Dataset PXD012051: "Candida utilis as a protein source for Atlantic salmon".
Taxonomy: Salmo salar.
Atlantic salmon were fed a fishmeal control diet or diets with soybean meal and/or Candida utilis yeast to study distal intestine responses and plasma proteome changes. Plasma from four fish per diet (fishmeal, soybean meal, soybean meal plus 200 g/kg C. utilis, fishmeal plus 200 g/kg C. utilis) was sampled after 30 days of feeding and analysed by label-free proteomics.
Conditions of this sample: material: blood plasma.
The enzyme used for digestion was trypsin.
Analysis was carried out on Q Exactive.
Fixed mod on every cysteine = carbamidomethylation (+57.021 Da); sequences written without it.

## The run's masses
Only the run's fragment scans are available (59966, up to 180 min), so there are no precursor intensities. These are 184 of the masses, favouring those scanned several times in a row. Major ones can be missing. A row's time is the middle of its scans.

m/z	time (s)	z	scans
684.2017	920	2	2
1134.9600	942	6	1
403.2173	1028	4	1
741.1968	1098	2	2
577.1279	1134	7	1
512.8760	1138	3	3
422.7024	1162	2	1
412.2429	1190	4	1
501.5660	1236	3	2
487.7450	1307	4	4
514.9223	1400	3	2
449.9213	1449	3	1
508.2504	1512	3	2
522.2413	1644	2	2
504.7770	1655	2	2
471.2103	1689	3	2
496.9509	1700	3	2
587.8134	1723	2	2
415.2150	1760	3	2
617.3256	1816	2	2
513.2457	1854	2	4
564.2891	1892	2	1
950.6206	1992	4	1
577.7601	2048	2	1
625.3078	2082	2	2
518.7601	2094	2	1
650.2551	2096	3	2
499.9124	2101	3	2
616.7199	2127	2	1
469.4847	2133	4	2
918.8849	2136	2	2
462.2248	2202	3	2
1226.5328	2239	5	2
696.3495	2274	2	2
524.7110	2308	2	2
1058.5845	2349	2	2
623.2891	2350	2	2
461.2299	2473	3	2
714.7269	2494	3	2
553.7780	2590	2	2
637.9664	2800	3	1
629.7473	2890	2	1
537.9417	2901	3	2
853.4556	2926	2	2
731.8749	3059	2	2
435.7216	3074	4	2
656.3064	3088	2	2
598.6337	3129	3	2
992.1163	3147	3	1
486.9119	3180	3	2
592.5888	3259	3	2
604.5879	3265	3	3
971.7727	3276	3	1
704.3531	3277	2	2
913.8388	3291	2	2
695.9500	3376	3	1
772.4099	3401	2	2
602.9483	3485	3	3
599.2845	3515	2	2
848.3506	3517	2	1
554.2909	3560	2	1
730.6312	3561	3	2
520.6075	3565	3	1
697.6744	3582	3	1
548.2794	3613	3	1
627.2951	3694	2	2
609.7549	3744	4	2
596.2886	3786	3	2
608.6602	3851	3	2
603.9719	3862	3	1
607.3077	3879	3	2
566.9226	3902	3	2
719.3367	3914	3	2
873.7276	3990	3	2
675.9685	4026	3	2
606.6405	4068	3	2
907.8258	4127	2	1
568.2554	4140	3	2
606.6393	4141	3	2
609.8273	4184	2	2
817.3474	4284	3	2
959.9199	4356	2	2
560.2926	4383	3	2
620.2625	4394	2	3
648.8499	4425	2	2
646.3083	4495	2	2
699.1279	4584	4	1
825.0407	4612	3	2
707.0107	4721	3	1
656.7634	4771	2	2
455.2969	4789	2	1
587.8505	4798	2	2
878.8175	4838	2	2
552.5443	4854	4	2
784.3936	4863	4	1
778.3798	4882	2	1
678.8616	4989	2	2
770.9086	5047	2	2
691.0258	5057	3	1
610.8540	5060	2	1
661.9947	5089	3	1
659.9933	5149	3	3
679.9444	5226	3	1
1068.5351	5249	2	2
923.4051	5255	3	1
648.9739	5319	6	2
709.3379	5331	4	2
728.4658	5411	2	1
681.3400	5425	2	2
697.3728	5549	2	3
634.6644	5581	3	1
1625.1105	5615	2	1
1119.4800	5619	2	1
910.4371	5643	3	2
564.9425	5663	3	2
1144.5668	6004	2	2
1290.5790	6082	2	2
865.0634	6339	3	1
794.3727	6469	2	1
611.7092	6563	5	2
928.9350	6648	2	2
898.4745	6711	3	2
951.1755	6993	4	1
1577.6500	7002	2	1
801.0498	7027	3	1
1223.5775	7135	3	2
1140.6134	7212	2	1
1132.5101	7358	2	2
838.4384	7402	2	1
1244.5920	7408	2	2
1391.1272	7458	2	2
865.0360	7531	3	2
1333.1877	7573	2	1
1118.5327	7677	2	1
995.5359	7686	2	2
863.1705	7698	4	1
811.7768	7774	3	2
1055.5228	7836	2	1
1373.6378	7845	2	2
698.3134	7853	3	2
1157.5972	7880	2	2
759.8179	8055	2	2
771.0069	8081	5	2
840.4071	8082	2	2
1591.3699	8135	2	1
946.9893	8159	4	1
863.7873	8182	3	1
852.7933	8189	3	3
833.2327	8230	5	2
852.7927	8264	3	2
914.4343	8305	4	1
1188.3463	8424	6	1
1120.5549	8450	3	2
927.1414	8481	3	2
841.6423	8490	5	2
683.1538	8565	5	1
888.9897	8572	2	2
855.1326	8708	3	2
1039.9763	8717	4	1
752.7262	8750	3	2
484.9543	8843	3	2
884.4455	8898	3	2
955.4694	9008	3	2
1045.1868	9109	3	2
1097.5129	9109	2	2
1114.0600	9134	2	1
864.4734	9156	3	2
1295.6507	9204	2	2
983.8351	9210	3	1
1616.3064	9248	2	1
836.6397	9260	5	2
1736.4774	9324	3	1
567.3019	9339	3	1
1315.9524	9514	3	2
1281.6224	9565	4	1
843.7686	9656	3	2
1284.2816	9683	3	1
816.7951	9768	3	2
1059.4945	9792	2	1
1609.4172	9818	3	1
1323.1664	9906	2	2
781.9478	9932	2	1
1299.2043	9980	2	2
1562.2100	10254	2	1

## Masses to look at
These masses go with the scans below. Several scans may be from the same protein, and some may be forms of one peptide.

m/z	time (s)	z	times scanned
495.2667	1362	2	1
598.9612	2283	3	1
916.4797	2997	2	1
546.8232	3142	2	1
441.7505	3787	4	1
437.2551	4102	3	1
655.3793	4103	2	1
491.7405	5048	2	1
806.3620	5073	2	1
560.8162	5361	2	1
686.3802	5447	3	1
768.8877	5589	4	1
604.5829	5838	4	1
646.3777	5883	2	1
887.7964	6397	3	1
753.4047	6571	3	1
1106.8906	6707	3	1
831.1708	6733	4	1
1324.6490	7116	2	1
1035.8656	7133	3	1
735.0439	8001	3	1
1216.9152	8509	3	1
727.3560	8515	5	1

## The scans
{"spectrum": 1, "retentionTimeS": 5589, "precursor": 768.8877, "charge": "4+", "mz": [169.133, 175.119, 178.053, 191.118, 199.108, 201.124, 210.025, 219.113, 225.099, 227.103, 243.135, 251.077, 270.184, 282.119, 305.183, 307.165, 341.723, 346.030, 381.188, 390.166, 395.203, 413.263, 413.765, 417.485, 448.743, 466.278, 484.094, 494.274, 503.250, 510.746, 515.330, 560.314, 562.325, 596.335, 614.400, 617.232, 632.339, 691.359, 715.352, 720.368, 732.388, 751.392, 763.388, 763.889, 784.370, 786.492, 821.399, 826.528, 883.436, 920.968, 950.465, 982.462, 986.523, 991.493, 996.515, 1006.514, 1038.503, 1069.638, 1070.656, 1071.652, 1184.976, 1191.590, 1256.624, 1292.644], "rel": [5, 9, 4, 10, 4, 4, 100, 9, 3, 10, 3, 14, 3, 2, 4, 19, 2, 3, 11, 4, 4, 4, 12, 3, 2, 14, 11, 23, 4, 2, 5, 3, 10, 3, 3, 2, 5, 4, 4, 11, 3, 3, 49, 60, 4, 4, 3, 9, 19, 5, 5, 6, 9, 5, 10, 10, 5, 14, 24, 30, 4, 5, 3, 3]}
Sequence: VGSHIPEYLLSGLEM(ox)HTSLYHESGLSAK at M+1 [0.90]
Protein: Apolipoprotein B-100 isoform X1 (apobb.1, A0A1S3M8X5)
Fragment matches: y3 at 305.183, y6 at 562.325, y7 at 691.359, y9 at 991.493, y11 at 1191.590, y12 at 1292.644, y13^2+ at 715.352, y19^2+ at 1038.503, b4 at 381.188, b5 at 494.274, b7 at 720.368, b8 at 883.436, b9 at 996.515, y2-17 at 201.124, y19-64^2+ at 1006.514, a5 at 466.278

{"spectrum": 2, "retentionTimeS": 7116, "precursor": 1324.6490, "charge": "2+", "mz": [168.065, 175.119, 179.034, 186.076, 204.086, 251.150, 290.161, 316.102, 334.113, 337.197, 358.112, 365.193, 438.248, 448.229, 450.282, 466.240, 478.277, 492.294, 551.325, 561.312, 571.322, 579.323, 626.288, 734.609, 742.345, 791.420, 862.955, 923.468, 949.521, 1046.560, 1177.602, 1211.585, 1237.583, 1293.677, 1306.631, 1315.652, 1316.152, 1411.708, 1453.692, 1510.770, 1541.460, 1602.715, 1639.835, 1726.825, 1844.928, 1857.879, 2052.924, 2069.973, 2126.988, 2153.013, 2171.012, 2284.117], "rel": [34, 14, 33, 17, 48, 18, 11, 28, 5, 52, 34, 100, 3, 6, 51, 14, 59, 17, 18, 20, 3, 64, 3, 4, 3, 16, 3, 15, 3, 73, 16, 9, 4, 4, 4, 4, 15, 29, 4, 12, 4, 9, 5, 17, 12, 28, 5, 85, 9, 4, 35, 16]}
Sequence: GGLHITPDMSEVSFMPSAGIEFVAR [0.99]
Protein: Apolipoprotein B-100 isoform X1 (apobb.1, A0A1S3M8X5)
Fragment matches: y1 at 175.119, y4 at 492.294, y9 at 949.521, y10 at 1046.560, y11 at 1177.602, y13 at 1411.708, y14 at 1510.770, y15 at 1639.835, y16 at 1726.825, y19 at 2069.973, y20 at 2171.012, y21 at 2284.117, b4 at 365.193, b5 at 478.277, b6 at 579.323, b8 at 791.420, b12 at 1237.583, b15 at 1602.715, b18 at 1857.879, y19-17 at 2052.924, y20-18 at 2153.013, b6-18 at 561.312, b13-18 at 1306.631, b14-18 at 1453.692, a4 at 337.197, a5 at 450.282, a6 at 551.325, parent-18^2+ at 1315.652, parent-17^2+ at 1316.152, internal-LH at 251.150

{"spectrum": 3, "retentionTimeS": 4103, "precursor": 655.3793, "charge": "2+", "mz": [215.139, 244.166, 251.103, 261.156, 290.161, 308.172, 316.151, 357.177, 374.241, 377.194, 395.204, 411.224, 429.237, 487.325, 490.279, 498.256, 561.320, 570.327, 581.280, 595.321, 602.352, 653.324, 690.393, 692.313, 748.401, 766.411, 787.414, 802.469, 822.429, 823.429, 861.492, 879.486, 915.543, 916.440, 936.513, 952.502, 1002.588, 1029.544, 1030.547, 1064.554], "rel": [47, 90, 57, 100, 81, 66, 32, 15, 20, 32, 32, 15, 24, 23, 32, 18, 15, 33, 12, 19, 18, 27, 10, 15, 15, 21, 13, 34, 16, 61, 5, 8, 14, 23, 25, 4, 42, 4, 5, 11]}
Sequence: GIHSISIDLINK [0.99]
Protein: Apolipoprotein B-100 isoform X1 (apobb.1, A0A1S3M8X5)
Fragment matches: y2 at 261.156, y3 at 374.241, y4 at 487.325, y5 at 602.352, y7 at 802.469, y9 at 1002.588, y10^2+ at 570.327, b3 at 308.172, b4 at 395.204, b6 at 595.321, b8 at 823.429, b9 at 936.513, y10-18^2+ at 561.320, b3-18 at 290.161, b4-18 at 377.194, b5-18 at 490.279, b7-18 at 690.393, internal-SID at 316.151, internal-ISID at 429.237

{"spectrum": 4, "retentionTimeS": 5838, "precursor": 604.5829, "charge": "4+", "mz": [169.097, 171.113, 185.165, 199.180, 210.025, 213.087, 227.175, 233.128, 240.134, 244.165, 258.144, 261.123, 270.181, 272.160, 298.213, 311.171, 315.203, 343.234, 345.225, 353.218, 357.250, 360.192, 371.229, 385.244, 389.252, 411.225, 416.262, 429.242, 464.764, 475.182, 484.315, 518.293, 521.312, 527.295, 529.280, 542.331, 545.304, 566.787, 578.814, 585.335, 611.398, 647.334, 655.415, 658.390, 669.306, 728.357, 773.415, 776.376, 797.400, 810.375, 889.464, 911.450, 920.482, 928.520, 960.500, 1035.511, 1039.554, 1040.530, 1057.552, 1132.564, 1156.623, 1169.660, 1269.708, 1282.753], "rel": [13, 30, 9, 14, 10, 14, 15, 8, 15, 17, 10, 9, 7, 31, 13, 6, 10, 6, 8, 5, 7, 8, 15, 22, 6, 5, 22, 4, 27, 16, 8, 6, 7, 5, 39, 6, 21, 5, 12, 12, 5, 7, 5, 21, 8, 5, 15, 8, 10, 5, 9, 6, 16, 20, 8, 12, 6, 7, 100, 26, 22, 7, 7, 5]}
Sequence: RKNVITTDIQIPDFDLEAGIR at M+1 [0.99]
Protein: Apolipoprotein B-100 isoform X1 (apobb.1, A0A1S3M8X5)
Fragment matches: y3 at 345.225, y4 at 416.262, y5 at 545.304, y6 at 658.390, y7 at 773.415, y8 at 920.482, y9 at 1035.511, y10 at 1132.564, y10^2+ at 566.787, b5 at 611.398, b8 at 928.520, b8^2+ at 464.764, b10 at 1169.660, b10^2+ at 585.335, b11 at 1282.753, y5-18 at 527.295, internal-PDFD at 475.182

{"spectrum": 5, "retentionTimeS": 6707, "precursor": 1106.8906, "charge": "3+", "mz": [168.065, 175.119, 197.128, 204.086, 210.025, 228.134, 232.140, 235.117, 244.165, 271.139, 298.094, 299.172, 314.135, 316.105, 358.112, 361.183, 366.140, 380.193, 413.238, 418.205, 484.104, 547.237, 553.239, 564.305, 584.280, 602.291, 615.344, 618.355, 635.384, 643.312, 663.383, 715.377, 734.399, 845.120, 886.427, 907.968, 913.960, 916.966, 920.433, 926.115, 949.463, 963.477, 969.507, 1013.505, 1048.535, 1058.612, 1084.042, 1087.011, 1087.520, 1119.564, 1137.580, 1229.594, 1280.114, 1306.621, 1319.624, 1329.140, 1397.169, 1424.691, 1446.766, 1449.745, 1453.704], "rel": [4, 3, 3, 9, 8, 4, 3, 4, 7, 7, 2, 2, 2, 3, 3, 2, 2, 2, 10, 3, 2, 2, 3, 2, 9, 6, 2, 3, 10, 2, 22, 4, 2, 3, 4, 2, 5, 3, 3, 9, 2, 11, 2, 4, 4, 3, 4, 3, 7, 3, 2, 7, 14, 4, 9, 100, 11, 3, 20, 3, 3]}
Sequence: LAVELHPTGEVTEYTATIGYEIVREGEEGR [0.90]
Protein: Apolipoprotein B-100 isoform X1 (apobb.1, A0A1S3M8X5)
Fragment matches: y1 at 175.119, y2 at 232.140, y3 at 361.183, y19^2+ at 1087.011, y22^2+ at 1229.594, y23^2+ at 1280.114, y25^2+ at 1397.169, y26^2+ at 1453.704, b4 at 413.238, b6 at 663.383, y11-17 at 1319.624, y17-17^2+ at 963.477, a6 at 635.384, internal-ELH at 380.193, y19^2+ iso1 at 1087.520

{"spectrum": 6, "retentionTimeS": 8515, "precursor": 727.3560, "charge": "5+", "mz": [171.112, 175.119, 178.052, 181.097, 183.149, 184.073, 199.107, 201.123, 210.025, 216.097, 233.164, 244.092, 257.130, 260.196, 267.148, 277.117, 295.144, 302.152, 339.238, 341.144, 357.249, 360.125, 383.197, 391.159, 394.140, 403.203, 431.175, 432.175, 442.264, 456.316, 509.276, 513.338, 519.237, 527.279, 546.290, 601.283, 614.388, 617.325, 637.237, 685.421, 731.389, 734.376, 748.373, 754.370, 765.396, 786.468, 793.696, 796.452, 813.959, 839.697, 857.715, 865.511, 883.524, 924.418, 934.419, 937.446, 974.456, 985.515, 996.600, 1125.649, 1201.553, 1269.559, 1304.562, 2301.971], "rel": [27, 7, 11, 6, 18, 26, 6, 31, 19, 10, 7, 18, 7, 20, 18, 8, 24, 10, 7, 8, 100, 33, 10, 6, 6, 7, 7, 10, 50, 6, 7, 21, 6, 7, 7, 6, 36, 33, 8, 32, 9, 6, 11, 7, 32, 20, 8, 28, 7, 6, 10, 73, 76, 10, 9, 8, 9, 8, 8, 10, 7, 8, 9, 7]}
Sequence: GLMTNTDNEVFAHYIFMDNEFFLPTATGVPLK [0.90]
Protein: Apolipoprotein B-100 isoform X1 (apobb.1, A0A1S3M8X5)
Fragment matches: y2 at 260.196, y3 at 357.249, y4 at 456.316, y5 at 513.338, y6 at 614.388, y7 at 685.421, y8 at 786.468, y9 at 883.524, y9^2+ at 442.264, y10 at 996.600, b2 at 171.112, b3 at 302.152, b4 at 403.203, y3-18 at 339.238, y9-18 at 865.511, internal-PT-18 at 181.097, internal-PT at 199.107, internal-TN at 216.097, internal-NE at 244.092, internal-FF-28 at 267.148, internal-EF at 277.117, internal-FF at 295.144, internal-NEF at 391.159, internal-FMD at 394.140, internal-FAHY at 519.237, internal-PTATGV at 527.279

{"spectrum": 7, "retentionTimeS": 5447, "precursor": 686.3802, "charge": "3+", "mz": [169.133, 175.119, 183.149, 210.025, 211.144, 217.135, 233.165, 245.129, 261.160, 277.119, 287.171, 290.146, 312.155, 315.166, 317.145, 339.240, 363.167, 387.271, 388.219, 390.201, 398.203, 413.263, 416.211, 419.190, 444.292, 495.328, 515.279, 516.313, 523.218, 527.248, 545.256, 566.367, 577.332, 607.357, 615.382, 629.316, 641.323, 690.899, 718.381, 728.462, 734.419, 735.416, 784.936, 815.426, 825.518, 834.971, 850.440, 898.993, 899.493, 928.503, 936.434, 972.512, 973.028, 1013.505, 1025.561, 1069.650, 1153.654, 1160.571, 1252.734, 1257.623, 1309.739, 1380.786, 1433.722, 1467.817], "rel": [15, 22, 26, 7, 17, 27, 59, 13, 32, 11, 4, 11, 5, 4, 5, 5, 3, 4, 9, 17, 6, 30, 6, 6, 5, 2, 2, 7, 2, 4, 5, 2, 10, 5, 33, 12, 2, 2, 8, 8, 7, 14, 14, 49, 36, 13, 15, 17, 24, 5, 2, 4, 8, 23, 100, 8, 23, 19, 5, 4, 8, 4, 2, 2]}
Sequence: LFEVTSAGVKPIPSLVEDR [0.99]
Protein: Apolipoprotein B-100 isoform X1 (apobb.1, A0A1S3M8X5)
Fragment matches: y1 at 175.119, y2 at 290.146, y3 at 419.190, y6 at 718.381, y7 at 815.426, y8 at 928.503, y9 at 1025.561, y10 at 1153.654, y10^2+ at 577.332, y11 at 1252.734, y12 at 1309.739, y13 at 1380.786, y13^2+ at 690.899, y14 at 1467.817, y14^2+ at 734.419, y15^2+ at 784.936, y17^2+ at 898.993, y18^2+ at 972.512, b2 at 261.160, b3 at 390.201, a2 at 233.165, internal-PI-28 at 183.149, internal-PI at 211.144, internal-FE at 277.119, internal-SAGV at 315.166, internal-TSAG at 317.145, internal-KPI at 339.240, y17^2+ iso1 at 899.493

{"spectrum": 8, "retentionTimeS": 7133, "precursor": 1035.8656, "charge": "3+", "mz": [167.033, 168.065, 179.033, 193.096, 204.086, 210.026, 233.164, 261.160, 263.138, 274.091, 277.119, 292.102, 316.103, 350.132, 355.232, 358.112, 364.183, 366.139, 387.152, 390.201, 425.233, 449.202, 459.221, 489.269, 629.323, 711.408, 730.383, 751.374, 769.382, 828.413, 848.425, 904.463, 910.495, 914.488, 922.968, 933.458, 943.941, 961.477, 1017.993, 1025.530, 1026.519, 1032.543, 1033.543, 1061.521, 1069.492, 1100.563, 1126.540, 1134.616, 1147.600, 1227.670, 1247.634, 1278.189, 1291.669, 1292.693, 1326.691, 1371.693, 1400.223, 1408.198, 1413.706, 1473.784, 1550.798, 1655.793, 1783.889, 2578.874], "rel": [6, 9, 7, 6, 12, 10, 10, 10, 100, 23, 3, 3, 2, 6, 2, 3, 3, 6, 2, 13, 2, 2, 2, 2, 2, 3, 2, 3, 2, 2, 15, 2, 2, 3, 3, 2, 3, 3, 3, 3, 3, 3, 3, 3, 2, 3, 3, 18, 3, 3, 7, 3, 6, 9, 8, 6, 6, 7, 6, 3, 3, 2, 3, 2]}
Sequence: LFEVTSAGVKPIPSLVEDRIDVSECTPF [0.90]
Protein: Apolipoprotein B-100 isoform X1 (apobb.1, A0A1S3M8X5)
Fragment matches: y2 at 263.138, y3 at 364.183, b2 at 261.160, b3 at 390.201, b4 at 489.269, b9 at 904.463, b24^2+ at 1291.669, b25^2+ at 1371.693, b7-18 at 730.383, b26-17^2+ at 1413.706, a2 at 233.164

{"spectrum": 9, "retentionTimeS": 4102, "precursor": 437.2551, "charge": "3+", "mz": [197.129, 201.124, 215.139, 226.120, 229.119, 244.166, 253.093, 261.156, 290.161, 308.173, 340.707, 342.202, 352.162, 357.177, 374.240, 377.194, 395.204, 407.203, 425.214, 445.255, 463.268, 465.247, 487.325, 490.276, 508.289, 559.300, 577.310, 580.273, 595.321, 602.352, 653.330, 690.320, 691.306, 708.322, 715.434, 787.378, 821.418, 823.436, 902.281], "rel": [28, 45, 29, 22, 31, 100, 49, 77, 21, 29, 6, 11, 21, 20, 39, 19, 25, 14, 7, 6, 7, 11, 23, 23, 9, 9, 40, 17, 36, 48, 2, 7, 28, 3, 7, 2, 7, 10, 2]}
The same neutral mass as scan 3, at another charge and at about the same time. Recurring here: that scan's b3, b4, b6, b8, y2, y3, y4 and y5.
Sequence: GIHSISIDLINK [0.99]
Protein: Apolipoprotein B-100 isoform X1 (apobb.1, A0A1S3M8X5)
Fragment matches: y2 at 261.156, y3 at 374.240, y4 at 487.325, y4^2+ at 244.166, y5 at 602.352, y6 at 715.434, b3 at 308.173, b4 at 395.204, b5 at 508.289, b6 at 595.321, b8 at 823.436, b3-18 at 290.161, b4-18 at 377.194, b5-18 at 490.276, b6-18 at 577.310, internal-SI at 201.124, internal-ID at 229.119, internal-IDL at 342.202, internal-HSIS at 425.214

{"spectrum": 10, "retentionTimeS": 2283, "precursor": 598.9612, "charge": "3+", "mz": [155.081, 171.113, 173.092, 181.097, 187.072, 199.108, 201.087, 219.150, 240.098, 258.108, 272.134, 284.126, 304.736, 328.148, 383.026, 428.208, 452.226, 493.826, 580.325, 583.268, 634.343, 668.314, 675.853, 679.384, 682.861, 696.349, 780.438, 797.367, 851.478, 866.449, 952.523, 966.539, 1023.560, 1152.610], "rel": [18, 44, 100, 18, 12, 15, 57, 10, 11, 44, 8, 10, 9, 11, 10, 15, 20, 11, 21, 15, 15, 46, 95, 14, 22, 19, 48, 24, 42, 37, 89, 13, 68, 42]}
Sequence: AEGADPTEATATVKYNR at M+1 [0.99]
Protein: Apolipoprotein B-100 isoform X1 (apobb.1, A0A1S3M8X5)
Fragment matches: y3 at 452.226, y4 at 580.325, y5 at 679.384, y6 at 780.438, y7 at 851.478, y8 at 952.523, y9 at 1023.560, y10 at 1152.610, y12^2+ at 675.853, b2 at 201.087, b3 at 258.108, y2-17 at 272.134, b3-18 at 240.098, a2 at 173.092, internal-PT-28 at 171.113, internal-PT-18 at 181.097, internal-EG at 187.072, internal-PT at 199.108, internal-ADP at 284.126

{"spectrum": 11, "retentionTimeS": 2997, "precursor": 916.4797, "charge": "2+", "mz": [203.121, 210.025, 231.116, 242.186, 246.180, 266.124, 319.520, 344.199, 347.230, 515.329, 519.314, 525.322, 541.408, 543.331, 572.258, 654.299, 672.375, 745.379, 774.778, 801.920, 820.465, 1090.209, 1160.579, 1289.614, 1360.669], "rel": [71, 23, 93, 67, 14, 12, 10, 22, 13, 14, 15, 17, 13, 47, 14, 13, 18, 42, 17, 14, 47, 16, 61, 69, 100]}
Sequence: MVLKAEGADPTEATATVK [0.90]
Protein: Apolipoprotein B-100 isoform X1 (apobb.1, A0A1S3M8X5)
Fragment matches: y2 at 246.180, y3 at 347.230, y5 at 519.314, y12 at 1160.579, y13 at 1289.614, y14 at 1360.669, b2 at 231.116, b3 at 344.199, b5 at 543.331, b6 at 672.375, b5-18 at 525.322, a2 at 203.121, internal-LK at 242.186

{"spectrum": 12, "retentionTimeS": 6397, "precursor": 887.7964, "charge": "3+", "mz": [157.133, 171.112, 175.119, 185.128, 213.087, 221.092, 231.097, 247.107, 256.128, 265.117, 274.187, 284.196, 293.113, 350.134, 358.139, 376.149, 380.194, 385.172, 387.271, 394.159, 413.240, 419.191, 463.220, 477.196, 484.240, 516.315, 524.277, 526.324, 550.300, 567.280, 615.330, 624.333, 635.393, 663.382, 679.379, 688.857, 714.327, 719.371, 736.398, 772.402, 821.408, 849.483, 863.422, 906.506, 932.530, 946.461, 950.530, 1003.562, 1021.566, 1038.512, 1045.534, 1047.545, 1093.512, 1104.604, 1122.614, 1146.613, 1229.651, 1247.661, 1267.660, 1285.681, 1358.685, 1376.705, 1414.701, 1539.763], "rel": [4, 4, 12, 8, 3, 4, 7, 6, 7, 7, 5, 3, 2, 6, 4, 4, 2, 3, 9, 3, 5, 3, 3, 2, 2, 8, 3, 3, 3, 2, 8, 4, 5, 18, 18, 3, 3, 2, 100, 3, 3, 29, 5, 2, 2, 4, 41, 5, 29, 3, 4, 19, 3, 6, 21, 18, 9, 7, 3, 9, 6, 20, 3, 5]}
Relative to scan 5, the neutral mass is about 657.28 Da lighter. The peaks in common include scan 5's b4, b6 and y1.
Sequence: LAVELHPTGEVTEYTATIGYEIVR [0.99]
Protein: Apolipoprotein B-100 isoform X1 (apobb.1, A0A1S3M8X5)
Fragment matches: y1 at 175.119, y2 at 274.187, y3 at 387.271, y4 at 516.315, y5 at 679.379, y6 at 736.398, y7 at 849.483, y8 at 950.530, y9 at 1021.566, y10 at 1122.614, y11 at 1285.681, b2 at 185.128, b3 at 284.196, b4 at 413.240, b5 at 526.324, b6 at 663.382, b10 at 1047.545, b10^2+ at 524.277, b11 at 1146.613, b12 at 1247.661, b12^2+ at 624.333, b13 at 1376.705, b13^2+ at 688.857, b14 at 1539.763, y6-17 at 719.371, y9-18 at 1003.562, y10-18 at 1104.604, y11-18 at 1267.660, b12-18 at 1229.651, b12-18^2+ at 615.330, b13-18 at 1358.685, a2 at 157.133, internal-AV at 171.112, internal-TE-18 at 213.087, internal-GY at 221.092, internal-TE at 231.097, internal-YT-18 at 247.107, internal-PTG at 256.128, internal-YT at 265.117, internal-EY at 293.113, internal-GYE at 350.134, internal-TEY-18 at 376.149, internal-ELH at 380.194, internal-PTGE at 385.172, internal-TEY at 394.159, internal-IGYE at 463.220, internal-PTGEV at 484.240

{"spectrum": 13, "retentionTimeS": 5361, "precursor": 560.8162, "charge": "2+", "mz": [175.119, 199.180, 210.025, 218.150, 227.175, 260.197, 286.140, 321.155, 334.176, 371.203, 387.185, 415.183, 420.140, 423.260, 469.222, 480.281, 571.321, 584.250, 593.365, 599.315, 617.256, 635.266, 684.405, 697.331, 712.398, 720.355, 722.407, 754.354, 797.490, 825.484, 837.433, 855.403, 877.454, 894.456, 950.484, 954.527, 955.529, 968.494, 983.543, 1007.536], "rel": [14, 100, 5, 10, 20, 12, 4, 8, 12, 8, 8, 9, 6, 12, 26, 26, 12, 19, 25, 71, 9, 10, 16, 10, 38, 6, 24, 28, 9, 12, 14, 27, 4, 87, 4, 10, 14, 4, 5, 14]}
Sequence: LLGN(deam)ELGYLK [0.99]
Protein: Apolipoprotein B-100 isoform X1 (apobb.1, A0A1S3M8X5)
Fragment matches: y2 at 260.197, y3 at 423.260, y4 at 480.281, y5 at 593.365, y6 at 722.407, y7 at 837.433, y8 at 894.456, y9 at 1007.536, b2 at 227.175, a2 at 199.180, internal-LGN(deam) at 286.140, internal-LGY at 334.176, internal-LGN(deam)E at 415.183

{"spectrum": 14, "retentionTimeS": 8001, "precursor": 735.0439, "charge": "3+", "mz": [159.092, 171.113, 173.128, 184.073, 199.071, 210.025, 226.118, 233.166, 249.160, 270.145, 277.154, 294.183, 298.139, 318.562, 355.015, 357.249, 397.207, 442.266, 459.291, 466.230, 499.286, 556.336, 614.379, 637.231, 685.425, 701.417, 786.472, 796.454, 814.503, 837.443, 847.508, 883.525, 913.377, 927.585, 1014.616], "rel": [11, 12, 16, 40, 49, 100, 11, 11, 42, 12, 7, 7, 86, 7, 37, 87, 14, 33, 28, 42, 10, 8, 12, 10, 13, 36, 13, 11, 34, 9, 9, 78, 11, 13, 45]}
Against scan 6, the neutral mass is about 1429.63 Da lighter. The peaks in common include scan 6's y3, y7, y8, y9 and y9^2+.
Sequence: YIFMDNEFFLPTATGVPLK [0.90]
Protein: Apolipoprotein B-100 isoform X1 (apobb.1, A0A1S3M8X5)
Fragment matches: y3 at 357.249, y7 at 685.425, y8 at 786.472, y9 at 883.525, y9^2+ at 442.266, b2 at 277.154, b7 at 913.377, a2 at 249.160, internal-PTA at 270.145

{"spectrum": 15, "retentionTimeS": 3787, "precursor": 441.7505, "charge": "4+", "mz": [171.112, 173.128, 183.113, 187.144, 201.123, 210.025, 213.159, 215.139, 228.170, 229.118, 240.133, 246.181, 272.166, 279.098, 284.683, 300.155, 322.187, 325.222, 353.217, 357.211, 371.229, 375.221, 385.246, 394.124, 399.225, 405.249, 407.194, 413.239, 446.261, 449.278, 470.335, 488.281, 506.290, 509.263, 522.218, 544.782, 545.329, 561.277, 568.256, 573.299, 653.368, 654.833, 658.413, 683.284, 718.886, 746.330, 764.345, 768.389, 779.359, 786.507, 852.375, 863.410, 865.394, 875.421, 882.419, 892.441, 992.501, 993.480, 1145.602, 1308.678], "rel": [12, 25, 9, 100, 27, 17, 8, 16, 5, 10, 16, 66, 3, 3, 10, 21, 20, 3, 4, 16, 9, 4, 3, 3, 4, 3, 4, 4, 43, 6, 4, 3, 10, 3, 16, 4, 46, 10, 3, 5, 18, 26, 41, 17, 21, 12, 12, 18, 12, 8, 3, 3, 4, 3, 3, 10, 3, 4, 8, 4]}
Sequence: ITLKYDDEKIVAEVK [0.99]
Protein: Apolipoprotein B-100 isoform X1 (apobb.1, A0A1S3M8X5)
Fragment matches: y2 at 246.181, y3 at 375.221, y4 at 446.261, y5 at 545.329, y6 at 658.413, y7 at 786.507, y10 at 1145.602, y11 at 1308.678, y11^2+ at 654.833, y12^2+ at 718.886, b2 at 215.139, y2-18 at 228.170, y3-18 at 357.211, y7-17^2+ at 385.246, y8-18^2+ at 449.278, b9-18^2+ at 544.782, a2 at 187.144, internal-VA at 171.112, internal-EV-28 at 201.123, internal-IV at 213.159, internal-EV at 229.118, internal-YD at 279.098, internal-VAE at 300.155, internal-EKI-18 at 353.217, internal-EKI at 371.229, internal-YDD at 394.124, internal-VAEV at 399.225, internal-LKY at 405.249, internal-KYD at 407.194, internal-IVAE at 413.239, internal-KYDD at 522.218

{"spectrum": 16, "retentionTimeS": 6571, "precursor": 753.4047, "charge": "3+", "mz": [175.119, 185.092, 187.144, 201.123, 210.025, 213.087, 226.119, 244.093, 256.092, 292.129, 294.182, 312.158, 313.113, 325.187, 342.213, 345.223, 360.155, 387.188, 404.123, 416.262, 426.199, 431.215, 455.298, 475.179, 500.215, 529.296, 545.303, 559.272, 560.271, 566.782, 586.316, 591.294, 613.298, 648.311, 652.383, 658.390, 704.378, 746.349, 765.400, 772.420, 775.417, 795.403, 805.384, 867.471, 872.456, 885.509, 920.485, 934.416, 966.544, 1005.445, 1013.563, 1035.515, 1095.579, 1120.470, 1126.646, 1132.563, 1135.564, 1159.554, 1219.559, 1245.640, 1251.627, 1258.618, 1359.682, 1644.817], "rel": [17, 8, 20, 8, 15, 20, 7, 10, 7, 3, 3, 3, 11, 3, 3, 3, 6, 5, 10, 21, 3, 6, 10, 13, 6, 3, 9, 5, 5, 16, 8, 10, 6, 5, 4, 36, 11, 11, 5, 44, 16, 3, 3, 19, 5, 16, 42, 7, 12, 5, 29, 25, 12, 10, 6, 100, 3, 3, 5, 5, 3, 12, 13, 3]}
Sequence: KNVITTDIQIPDFDLEAGIR [0.99]
Protein: Apolipoprotein B-100 isoform X1 (apobb.1, A0A1S3M8X5)
Fragment matches: y1 at 175.119, y3 at 345.223, y4 at 416.262, y5 at 545.303, y6 at 658.390, y8 at 920.485, y9 at 1035.515, y10 at 1132.563, y10^2+ at 566.782, y11 at 1245.640, b3 at 342.213, b4 at 455.298, b7 at 772.420, b8 at 885.509, b9 at 1013.563, b10 at 1126.646, b2-17 at 226.119, b3-17 at 325.187, internal-PD-28 at 185.092, internal-PD at 213.087, internal-PDF at 360.155, internal-ITTD at 431.215, internal-PDFD at 475.179

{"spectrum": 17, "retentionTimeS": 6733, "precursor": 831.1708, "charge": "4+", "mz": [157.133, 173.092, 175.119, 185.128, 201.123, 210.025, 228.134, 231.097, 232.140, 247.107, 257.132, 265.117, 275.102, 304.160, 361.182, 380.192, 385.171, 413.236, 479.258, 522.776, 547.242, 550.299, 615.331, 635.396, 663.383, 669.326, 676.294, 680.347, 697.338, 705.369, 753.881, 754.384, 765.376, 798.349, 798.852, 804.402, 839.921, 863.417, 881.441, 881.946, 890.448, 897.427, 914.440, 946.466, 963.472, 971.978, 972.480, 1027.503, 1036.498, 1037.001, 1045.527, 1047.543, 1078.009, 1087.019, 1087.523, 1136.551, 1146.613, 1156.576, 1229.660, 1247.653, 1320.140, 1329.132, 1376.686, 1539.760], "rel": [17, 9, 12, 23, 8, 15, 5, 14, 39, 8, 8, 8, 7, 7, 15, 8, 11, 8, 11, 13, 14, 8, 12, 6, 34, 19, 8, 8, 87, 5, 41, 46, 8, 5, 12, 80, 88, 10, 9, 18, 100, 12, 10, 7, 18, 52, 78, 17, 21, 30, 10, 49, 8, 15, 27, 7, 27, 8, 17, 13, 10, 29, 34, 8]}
Sequence: LAVELHPTGEVTEYTATIGYEIVREGEEGR at M+3 [0.99]
Protein: Apolipoprotein B-100 isoform X1 (apobb.1, A0A1S3M8X5)
Fragment matches: y1 at 175.119, y2 at 232.140, y3 at 361.182, y5 at 547.242, y6 at 676.294, y9^2+ at 522.776, y12^2+ at 697.338, y13^2+ at 753.881, y14^2+ at 804.402, y15^2+ at 839.921, y16^2+ at 890.448, y17^2+ at 971.978, y18^2+ at 1036.498, y19^2+ at 1087.019, y20^2+ at 1136.551, b2 at 185.128, b4 at 413.236, b6 at 663.383, b10 at 1047.543, b11 at 1146.613, b12 at 1247.653, b13 at 1376.686, b14 at 1539.760, y5-18^2+ at 265.117, y8-17 at 914.440, y9-17 at 1027.503, y16-18^2+ at 881.441, y17-17^2+ at 963.472, y19-18^2+ at 1078.009, y24-17^2+ at 1320.140, b12-18 at 1229.660, b12-18^2+ at 615.331, a2 at 157.133, internal-TA at 173.092, internal-VT at 201.123, internal-TE at 231.097, internal-ELH at 380.192, internal-PTGE at 385.171, internal-VELH at 479.258, y13^2+ iso1 at 754.384, y16-18^2+ iso1 at 881.946, y17^2+ iso1 at 972.480, y18^2+ iso1 at 1037.001, y19^2+ iso1 at 1087.523

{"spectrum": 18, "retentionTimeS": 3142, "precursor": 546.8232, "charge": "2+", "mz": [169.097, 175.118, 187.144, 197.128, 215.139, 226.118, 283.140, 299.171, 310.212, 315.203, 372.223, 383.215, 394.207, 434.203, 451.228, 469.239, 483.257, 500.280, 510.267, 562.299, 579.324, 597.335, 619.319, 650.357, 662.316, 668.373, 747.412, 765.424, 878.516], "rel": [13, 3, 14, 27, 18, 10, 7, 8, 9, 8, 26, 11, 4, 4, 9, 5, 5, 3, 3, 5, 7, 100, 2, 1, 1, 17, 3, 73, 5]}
Sequence: LTIPAPQGPAK [0.99]
Protein: Apolipoprotein B-100 isoform X1 (apobb.1, A0A1S3M8X5)
Fragment matches: y3 at 315.203, y4 at 372.223, y5 at 500.280, y6 at 597.335, y6^2+ at 299.171, y7 at 668.373, y8 at 765.424, y8^2+ at 383.215, b2 at 215.139, y5-17 at 483.257, b2-18 at 197.128, b3-18 at 310.212, a2 at 187.144, internal-PA at 169.097, internal-PQ at 226.118, internal-PQG at 283.140, internal-PAPQ at 394.207, internal-PAPQG at 451.228

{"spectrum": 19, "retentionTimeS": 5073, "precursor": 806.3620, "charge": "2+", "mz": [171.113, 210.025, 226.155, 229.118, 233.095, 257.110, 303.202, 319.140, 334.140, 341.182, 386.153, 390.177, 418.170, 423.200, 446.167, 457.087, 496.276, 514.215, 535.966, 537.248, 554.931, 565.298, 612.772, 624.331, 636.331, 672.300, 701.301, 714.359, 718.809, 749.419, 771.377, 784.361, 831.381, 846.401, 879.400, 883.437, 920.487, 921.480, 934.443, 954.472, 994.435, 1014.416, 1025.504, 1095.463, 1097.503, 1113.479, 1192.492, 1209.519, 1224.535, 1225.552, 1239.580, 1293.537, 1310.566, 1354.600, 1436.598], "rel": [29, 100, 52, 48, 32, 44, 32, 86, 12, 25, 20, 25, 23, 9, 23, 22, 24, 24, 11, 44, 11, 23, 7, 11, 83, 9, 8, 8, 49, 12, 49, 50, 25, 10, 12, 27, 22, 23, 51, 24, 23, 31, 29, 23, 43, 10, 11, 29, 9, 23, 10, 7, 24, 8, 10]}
Sequence: GLMTNTDNEVFAHY [0.99]
Protein: Apolipoprotein B-100 isoform X1 (apobb.1, A0A1S3M8X5)
Fragment matches: y2 at 319.140, y3 at 390.177, y4 at 537.248, y7 at 879.400, y8 at 994.435, y10 at 1209.519, y11 at 1310.566, b2 at 171.113, y10-17 at 1192.492, y11-17 at 1293.537

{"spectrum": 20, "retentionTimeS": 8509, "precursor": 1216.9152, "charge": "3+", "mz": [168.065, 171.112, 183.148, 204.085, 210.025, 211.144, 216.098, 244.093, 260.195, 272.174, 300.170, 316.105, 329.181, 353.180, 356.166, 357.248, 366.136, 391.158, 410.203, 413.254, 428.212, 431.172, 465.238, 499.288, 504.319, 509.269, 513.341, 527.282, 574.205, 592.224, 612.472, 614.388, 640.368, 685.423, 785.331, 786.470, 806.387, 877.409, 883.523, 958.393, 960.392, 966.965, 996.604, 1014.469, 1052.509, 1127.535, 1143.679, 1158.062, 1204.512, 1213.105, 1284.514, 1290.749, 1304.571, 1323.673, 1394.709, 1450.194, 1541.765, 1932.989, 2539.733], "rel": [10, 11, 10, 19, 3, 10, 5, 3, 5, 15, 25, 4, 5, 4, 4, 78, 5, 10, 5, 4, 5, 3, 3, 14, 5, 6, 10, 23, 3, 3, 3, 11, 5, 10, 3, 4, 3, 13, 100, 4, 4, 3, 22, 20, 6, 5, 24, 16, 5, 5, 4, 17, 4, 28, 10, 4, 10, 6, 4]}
Compared with scan 6, this peptide measures about 15.98 Da heavier. Shared peaks include scan 6's y2, y3, y5, y6, y7, y8, y9 and y10.
Sequence: GLMTNTDNEVFAHYIFM(ox)DNEFFLPTATGVPLK [0.85]; or GLM(ox)TNTDNEVFAHYIFMDNEFFLPTATGVPLK [0.05]
Localization is not certain.
Protein: Apolipoprotein B-100 isoform X1 (apobb.1, A0A1S3M8X5)
Fragment matches (first sequence): y2 at 260.195, y3 at 357.248, y5 at 513.341, y6 at 614.388, y7 at 685.423, y8 at 786.470, y9 at 883.523, y10 at 996.604, y11 at 1143.679, y12 at 1290.749, b2 at 171.112, y25-17^2+ at 1450.194, b9-18 at 958.393, b11-18 at 1204.512, internal-LP-28 at 183.148, internal-LP at 211.144, internal-TN at 216.098, internal-NE at 244.093, internal-ATGV at 329.181, internal-NEF at 391.158, internal-PTATG at 428.212, internal-PTATGV at 527.282

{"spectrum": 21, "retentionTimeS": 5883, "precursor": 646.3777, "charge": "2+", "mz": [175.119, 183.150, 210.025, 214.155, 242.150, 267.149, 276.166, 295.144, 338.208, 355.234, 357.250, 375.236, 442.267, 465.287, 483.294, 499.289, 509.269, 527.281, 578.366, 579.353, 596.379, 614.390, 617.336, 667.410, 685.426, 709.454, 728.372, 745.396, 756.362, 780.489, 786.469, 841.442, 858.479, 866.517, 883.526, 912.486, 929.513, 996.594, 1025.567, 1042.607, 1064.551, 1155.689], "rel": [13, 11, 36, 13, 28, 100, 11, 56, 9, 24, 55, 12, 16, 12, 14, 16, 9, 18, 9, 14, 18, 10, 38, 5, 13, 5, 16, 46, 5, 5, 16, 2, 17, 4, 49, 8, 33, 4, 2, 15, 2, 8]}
Sequence: FFLPTATGVPLK at M+1 [0.99]
Protein: Apolipoprotein B-100 isoform X1 (apobb.1, A0A1S3M8X5)
Fragment matches: y3 at 357.250, y6 at 614.390, y7 at 685.426, y8 at 786.469, y9 at 883.526, y9^2+ at 442.267, b2 at 295.144, y6-18 at 596.379, y7-18 at 667.410, a2 at 267.149, internal-PTATGV at 527.281

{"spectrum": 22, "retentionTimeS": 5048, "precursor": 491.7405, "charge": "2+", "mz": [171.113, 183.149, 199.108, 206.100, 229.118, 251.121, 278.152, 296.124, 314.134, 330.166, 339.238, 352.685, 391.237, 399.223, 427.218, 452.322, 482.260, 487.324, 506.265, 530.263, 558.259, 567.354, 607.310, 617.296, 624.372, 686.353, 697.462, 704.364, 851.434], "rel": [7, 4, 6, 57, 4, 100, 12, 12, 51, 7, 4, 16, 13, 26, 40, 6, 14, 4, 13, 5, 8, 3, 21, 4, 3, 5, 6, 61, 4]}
Sequence: MFPTDLMK [0.99]
Protein: Apolipoprotein B-100 isoform X1 (apobb.1, A0A1S3M8X5)
Fragment matches: y2 at 278.152, y3 at 391.237, y4 at 506.265, y5 at 607.310, y6 at 704.364, y6^2+ at 352.685, y7 at 851.434, y6-18 at 686.353, a2 at 251.121, internal-PT-28 at 171.113, internal-PT at 199.108, internal-DL at 229.118, internal-PTD-18 at 296.124, internal-PTD at 314.134, internal-TDL at 330.166, internal-PTDL at 427.218, internal-PTDLM at 558.259

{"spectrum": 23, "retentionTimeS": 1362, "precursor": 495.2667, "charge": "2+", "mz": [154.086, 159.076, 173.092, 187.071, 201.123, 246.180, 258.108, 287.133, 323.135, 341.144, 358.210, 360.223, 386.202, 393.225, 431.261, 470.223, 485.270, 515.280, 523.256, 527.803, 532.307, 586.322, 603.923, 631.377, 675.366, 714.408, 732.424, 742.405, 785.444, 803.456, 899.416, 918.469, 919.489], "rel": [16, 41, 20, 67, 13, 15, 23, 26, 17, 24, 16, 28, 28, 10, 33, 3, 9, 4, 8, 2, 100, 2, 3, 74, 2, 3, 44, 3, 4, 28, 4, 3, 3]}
Sequence: ADATVTANVK [0.99]
Protein: Apolipoprotein B-100 isoform X1 (apobb.1, A0A1S3M8X5)
Fragment matches: y2 at 246.180, y3 at 360.223, y4 at 431.261, y5 at 532.307, y6 at 631.377, y7 at 732.424, y8 at 803.456, b2 at 187.071, b3 at 258.108, y5-17 at 515.280, y7-18 at 714.408, y8-18 at 785.444, y8-18^2+ at 393.225, b4-18 at 341.144, a2 at 159.076, internal-AT at 173.092, internal-TV at 201.123, internal-TAN at 287.133, internal-VTAN at 386.202

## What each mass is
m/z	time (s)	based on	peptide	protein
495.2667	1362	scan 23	ADATVTANVK	apobb.1
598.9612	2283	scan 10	AEGADPTEATATVKYNR at M+1	apobb.1
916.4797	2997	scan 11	MVLKAEGADPTEATATVK	apobb.1
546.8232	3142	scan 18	LTIPAPQGPAK	apobb.1
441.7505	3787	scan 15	ITLKYDDEKIVAEVK	apobb.1
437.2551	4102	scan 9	GIHSISIDLINK	apobb.1
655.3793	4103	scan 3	GIHSISIDLINK	apobb.1
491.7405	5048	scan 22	MFPTDLMK	apobb.1
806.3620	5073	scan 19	GLMTNTDNEVFAHY	apobb.1
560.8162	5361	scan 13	LLGN(deam)ELGYLK	apobb.1
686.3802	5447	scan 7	LFEVTSAGVKPIPSLVEDR	apobb.1
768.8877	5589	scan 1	VGSHIPEYLLSGLEM(ox)HTSLYHESGLSAK at M+1	apobb.1
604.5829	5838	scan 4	RKNVITTDIQIPDFDLEAGIR at M+1	apobb.1
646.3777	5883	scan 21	FFLPTATGVPLK at M+1	apobb.1
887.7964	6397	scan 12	LAVELHPTGEVTEYTATIGYEIVR	apobb.1
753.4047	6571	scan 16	KNVITTDIQIPDFDLEAGIR	apobb.1
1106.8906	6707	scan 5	LAVELHPTGEVTEYTATIGYEIVREGEEGR	apobb.1
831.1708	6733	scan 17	LAVELHPTGEVTEYTATIGYEIVREGEEGR at M+3	apobb.1
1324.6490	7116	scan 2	GGLHITPDMSEVSFMPSAGIEFVAR	apobb.1
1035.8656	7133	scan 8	LFEVTSAGVKPIPSLVEDRIDVSECTPF	apobb.1
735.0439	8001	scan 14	YIFMDNEFFLPTATGVPLK	apobb.1
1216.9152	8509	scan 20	GLMTNTDNEVFAHYIFM(ox)DNEFFLPTATGVPLK (site uncertain)	apobb.1
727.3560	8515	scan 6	GLMTNTDNEVFAHYIFMDNEFFLPTATGVPLK	apobb.1

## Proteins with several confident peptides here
- Scans 1, 2, 3, 4, 5, 6, 7, 8, 9, 10, 11, 12, 13, 14, 15, 16, 17, 18, 19, 20, 21, 22 and 23: 20 peptides of Apolipoprotein B-100 isoform X1 (apobb.1, A0A1S3M8X5). These scans cover residues 754-763, 784-823, 836-888, 898-908, 916-943, 975-1004, 1012-1053, 1065-1076, 1108-1117 and 1141-1155 of its 3630 residues.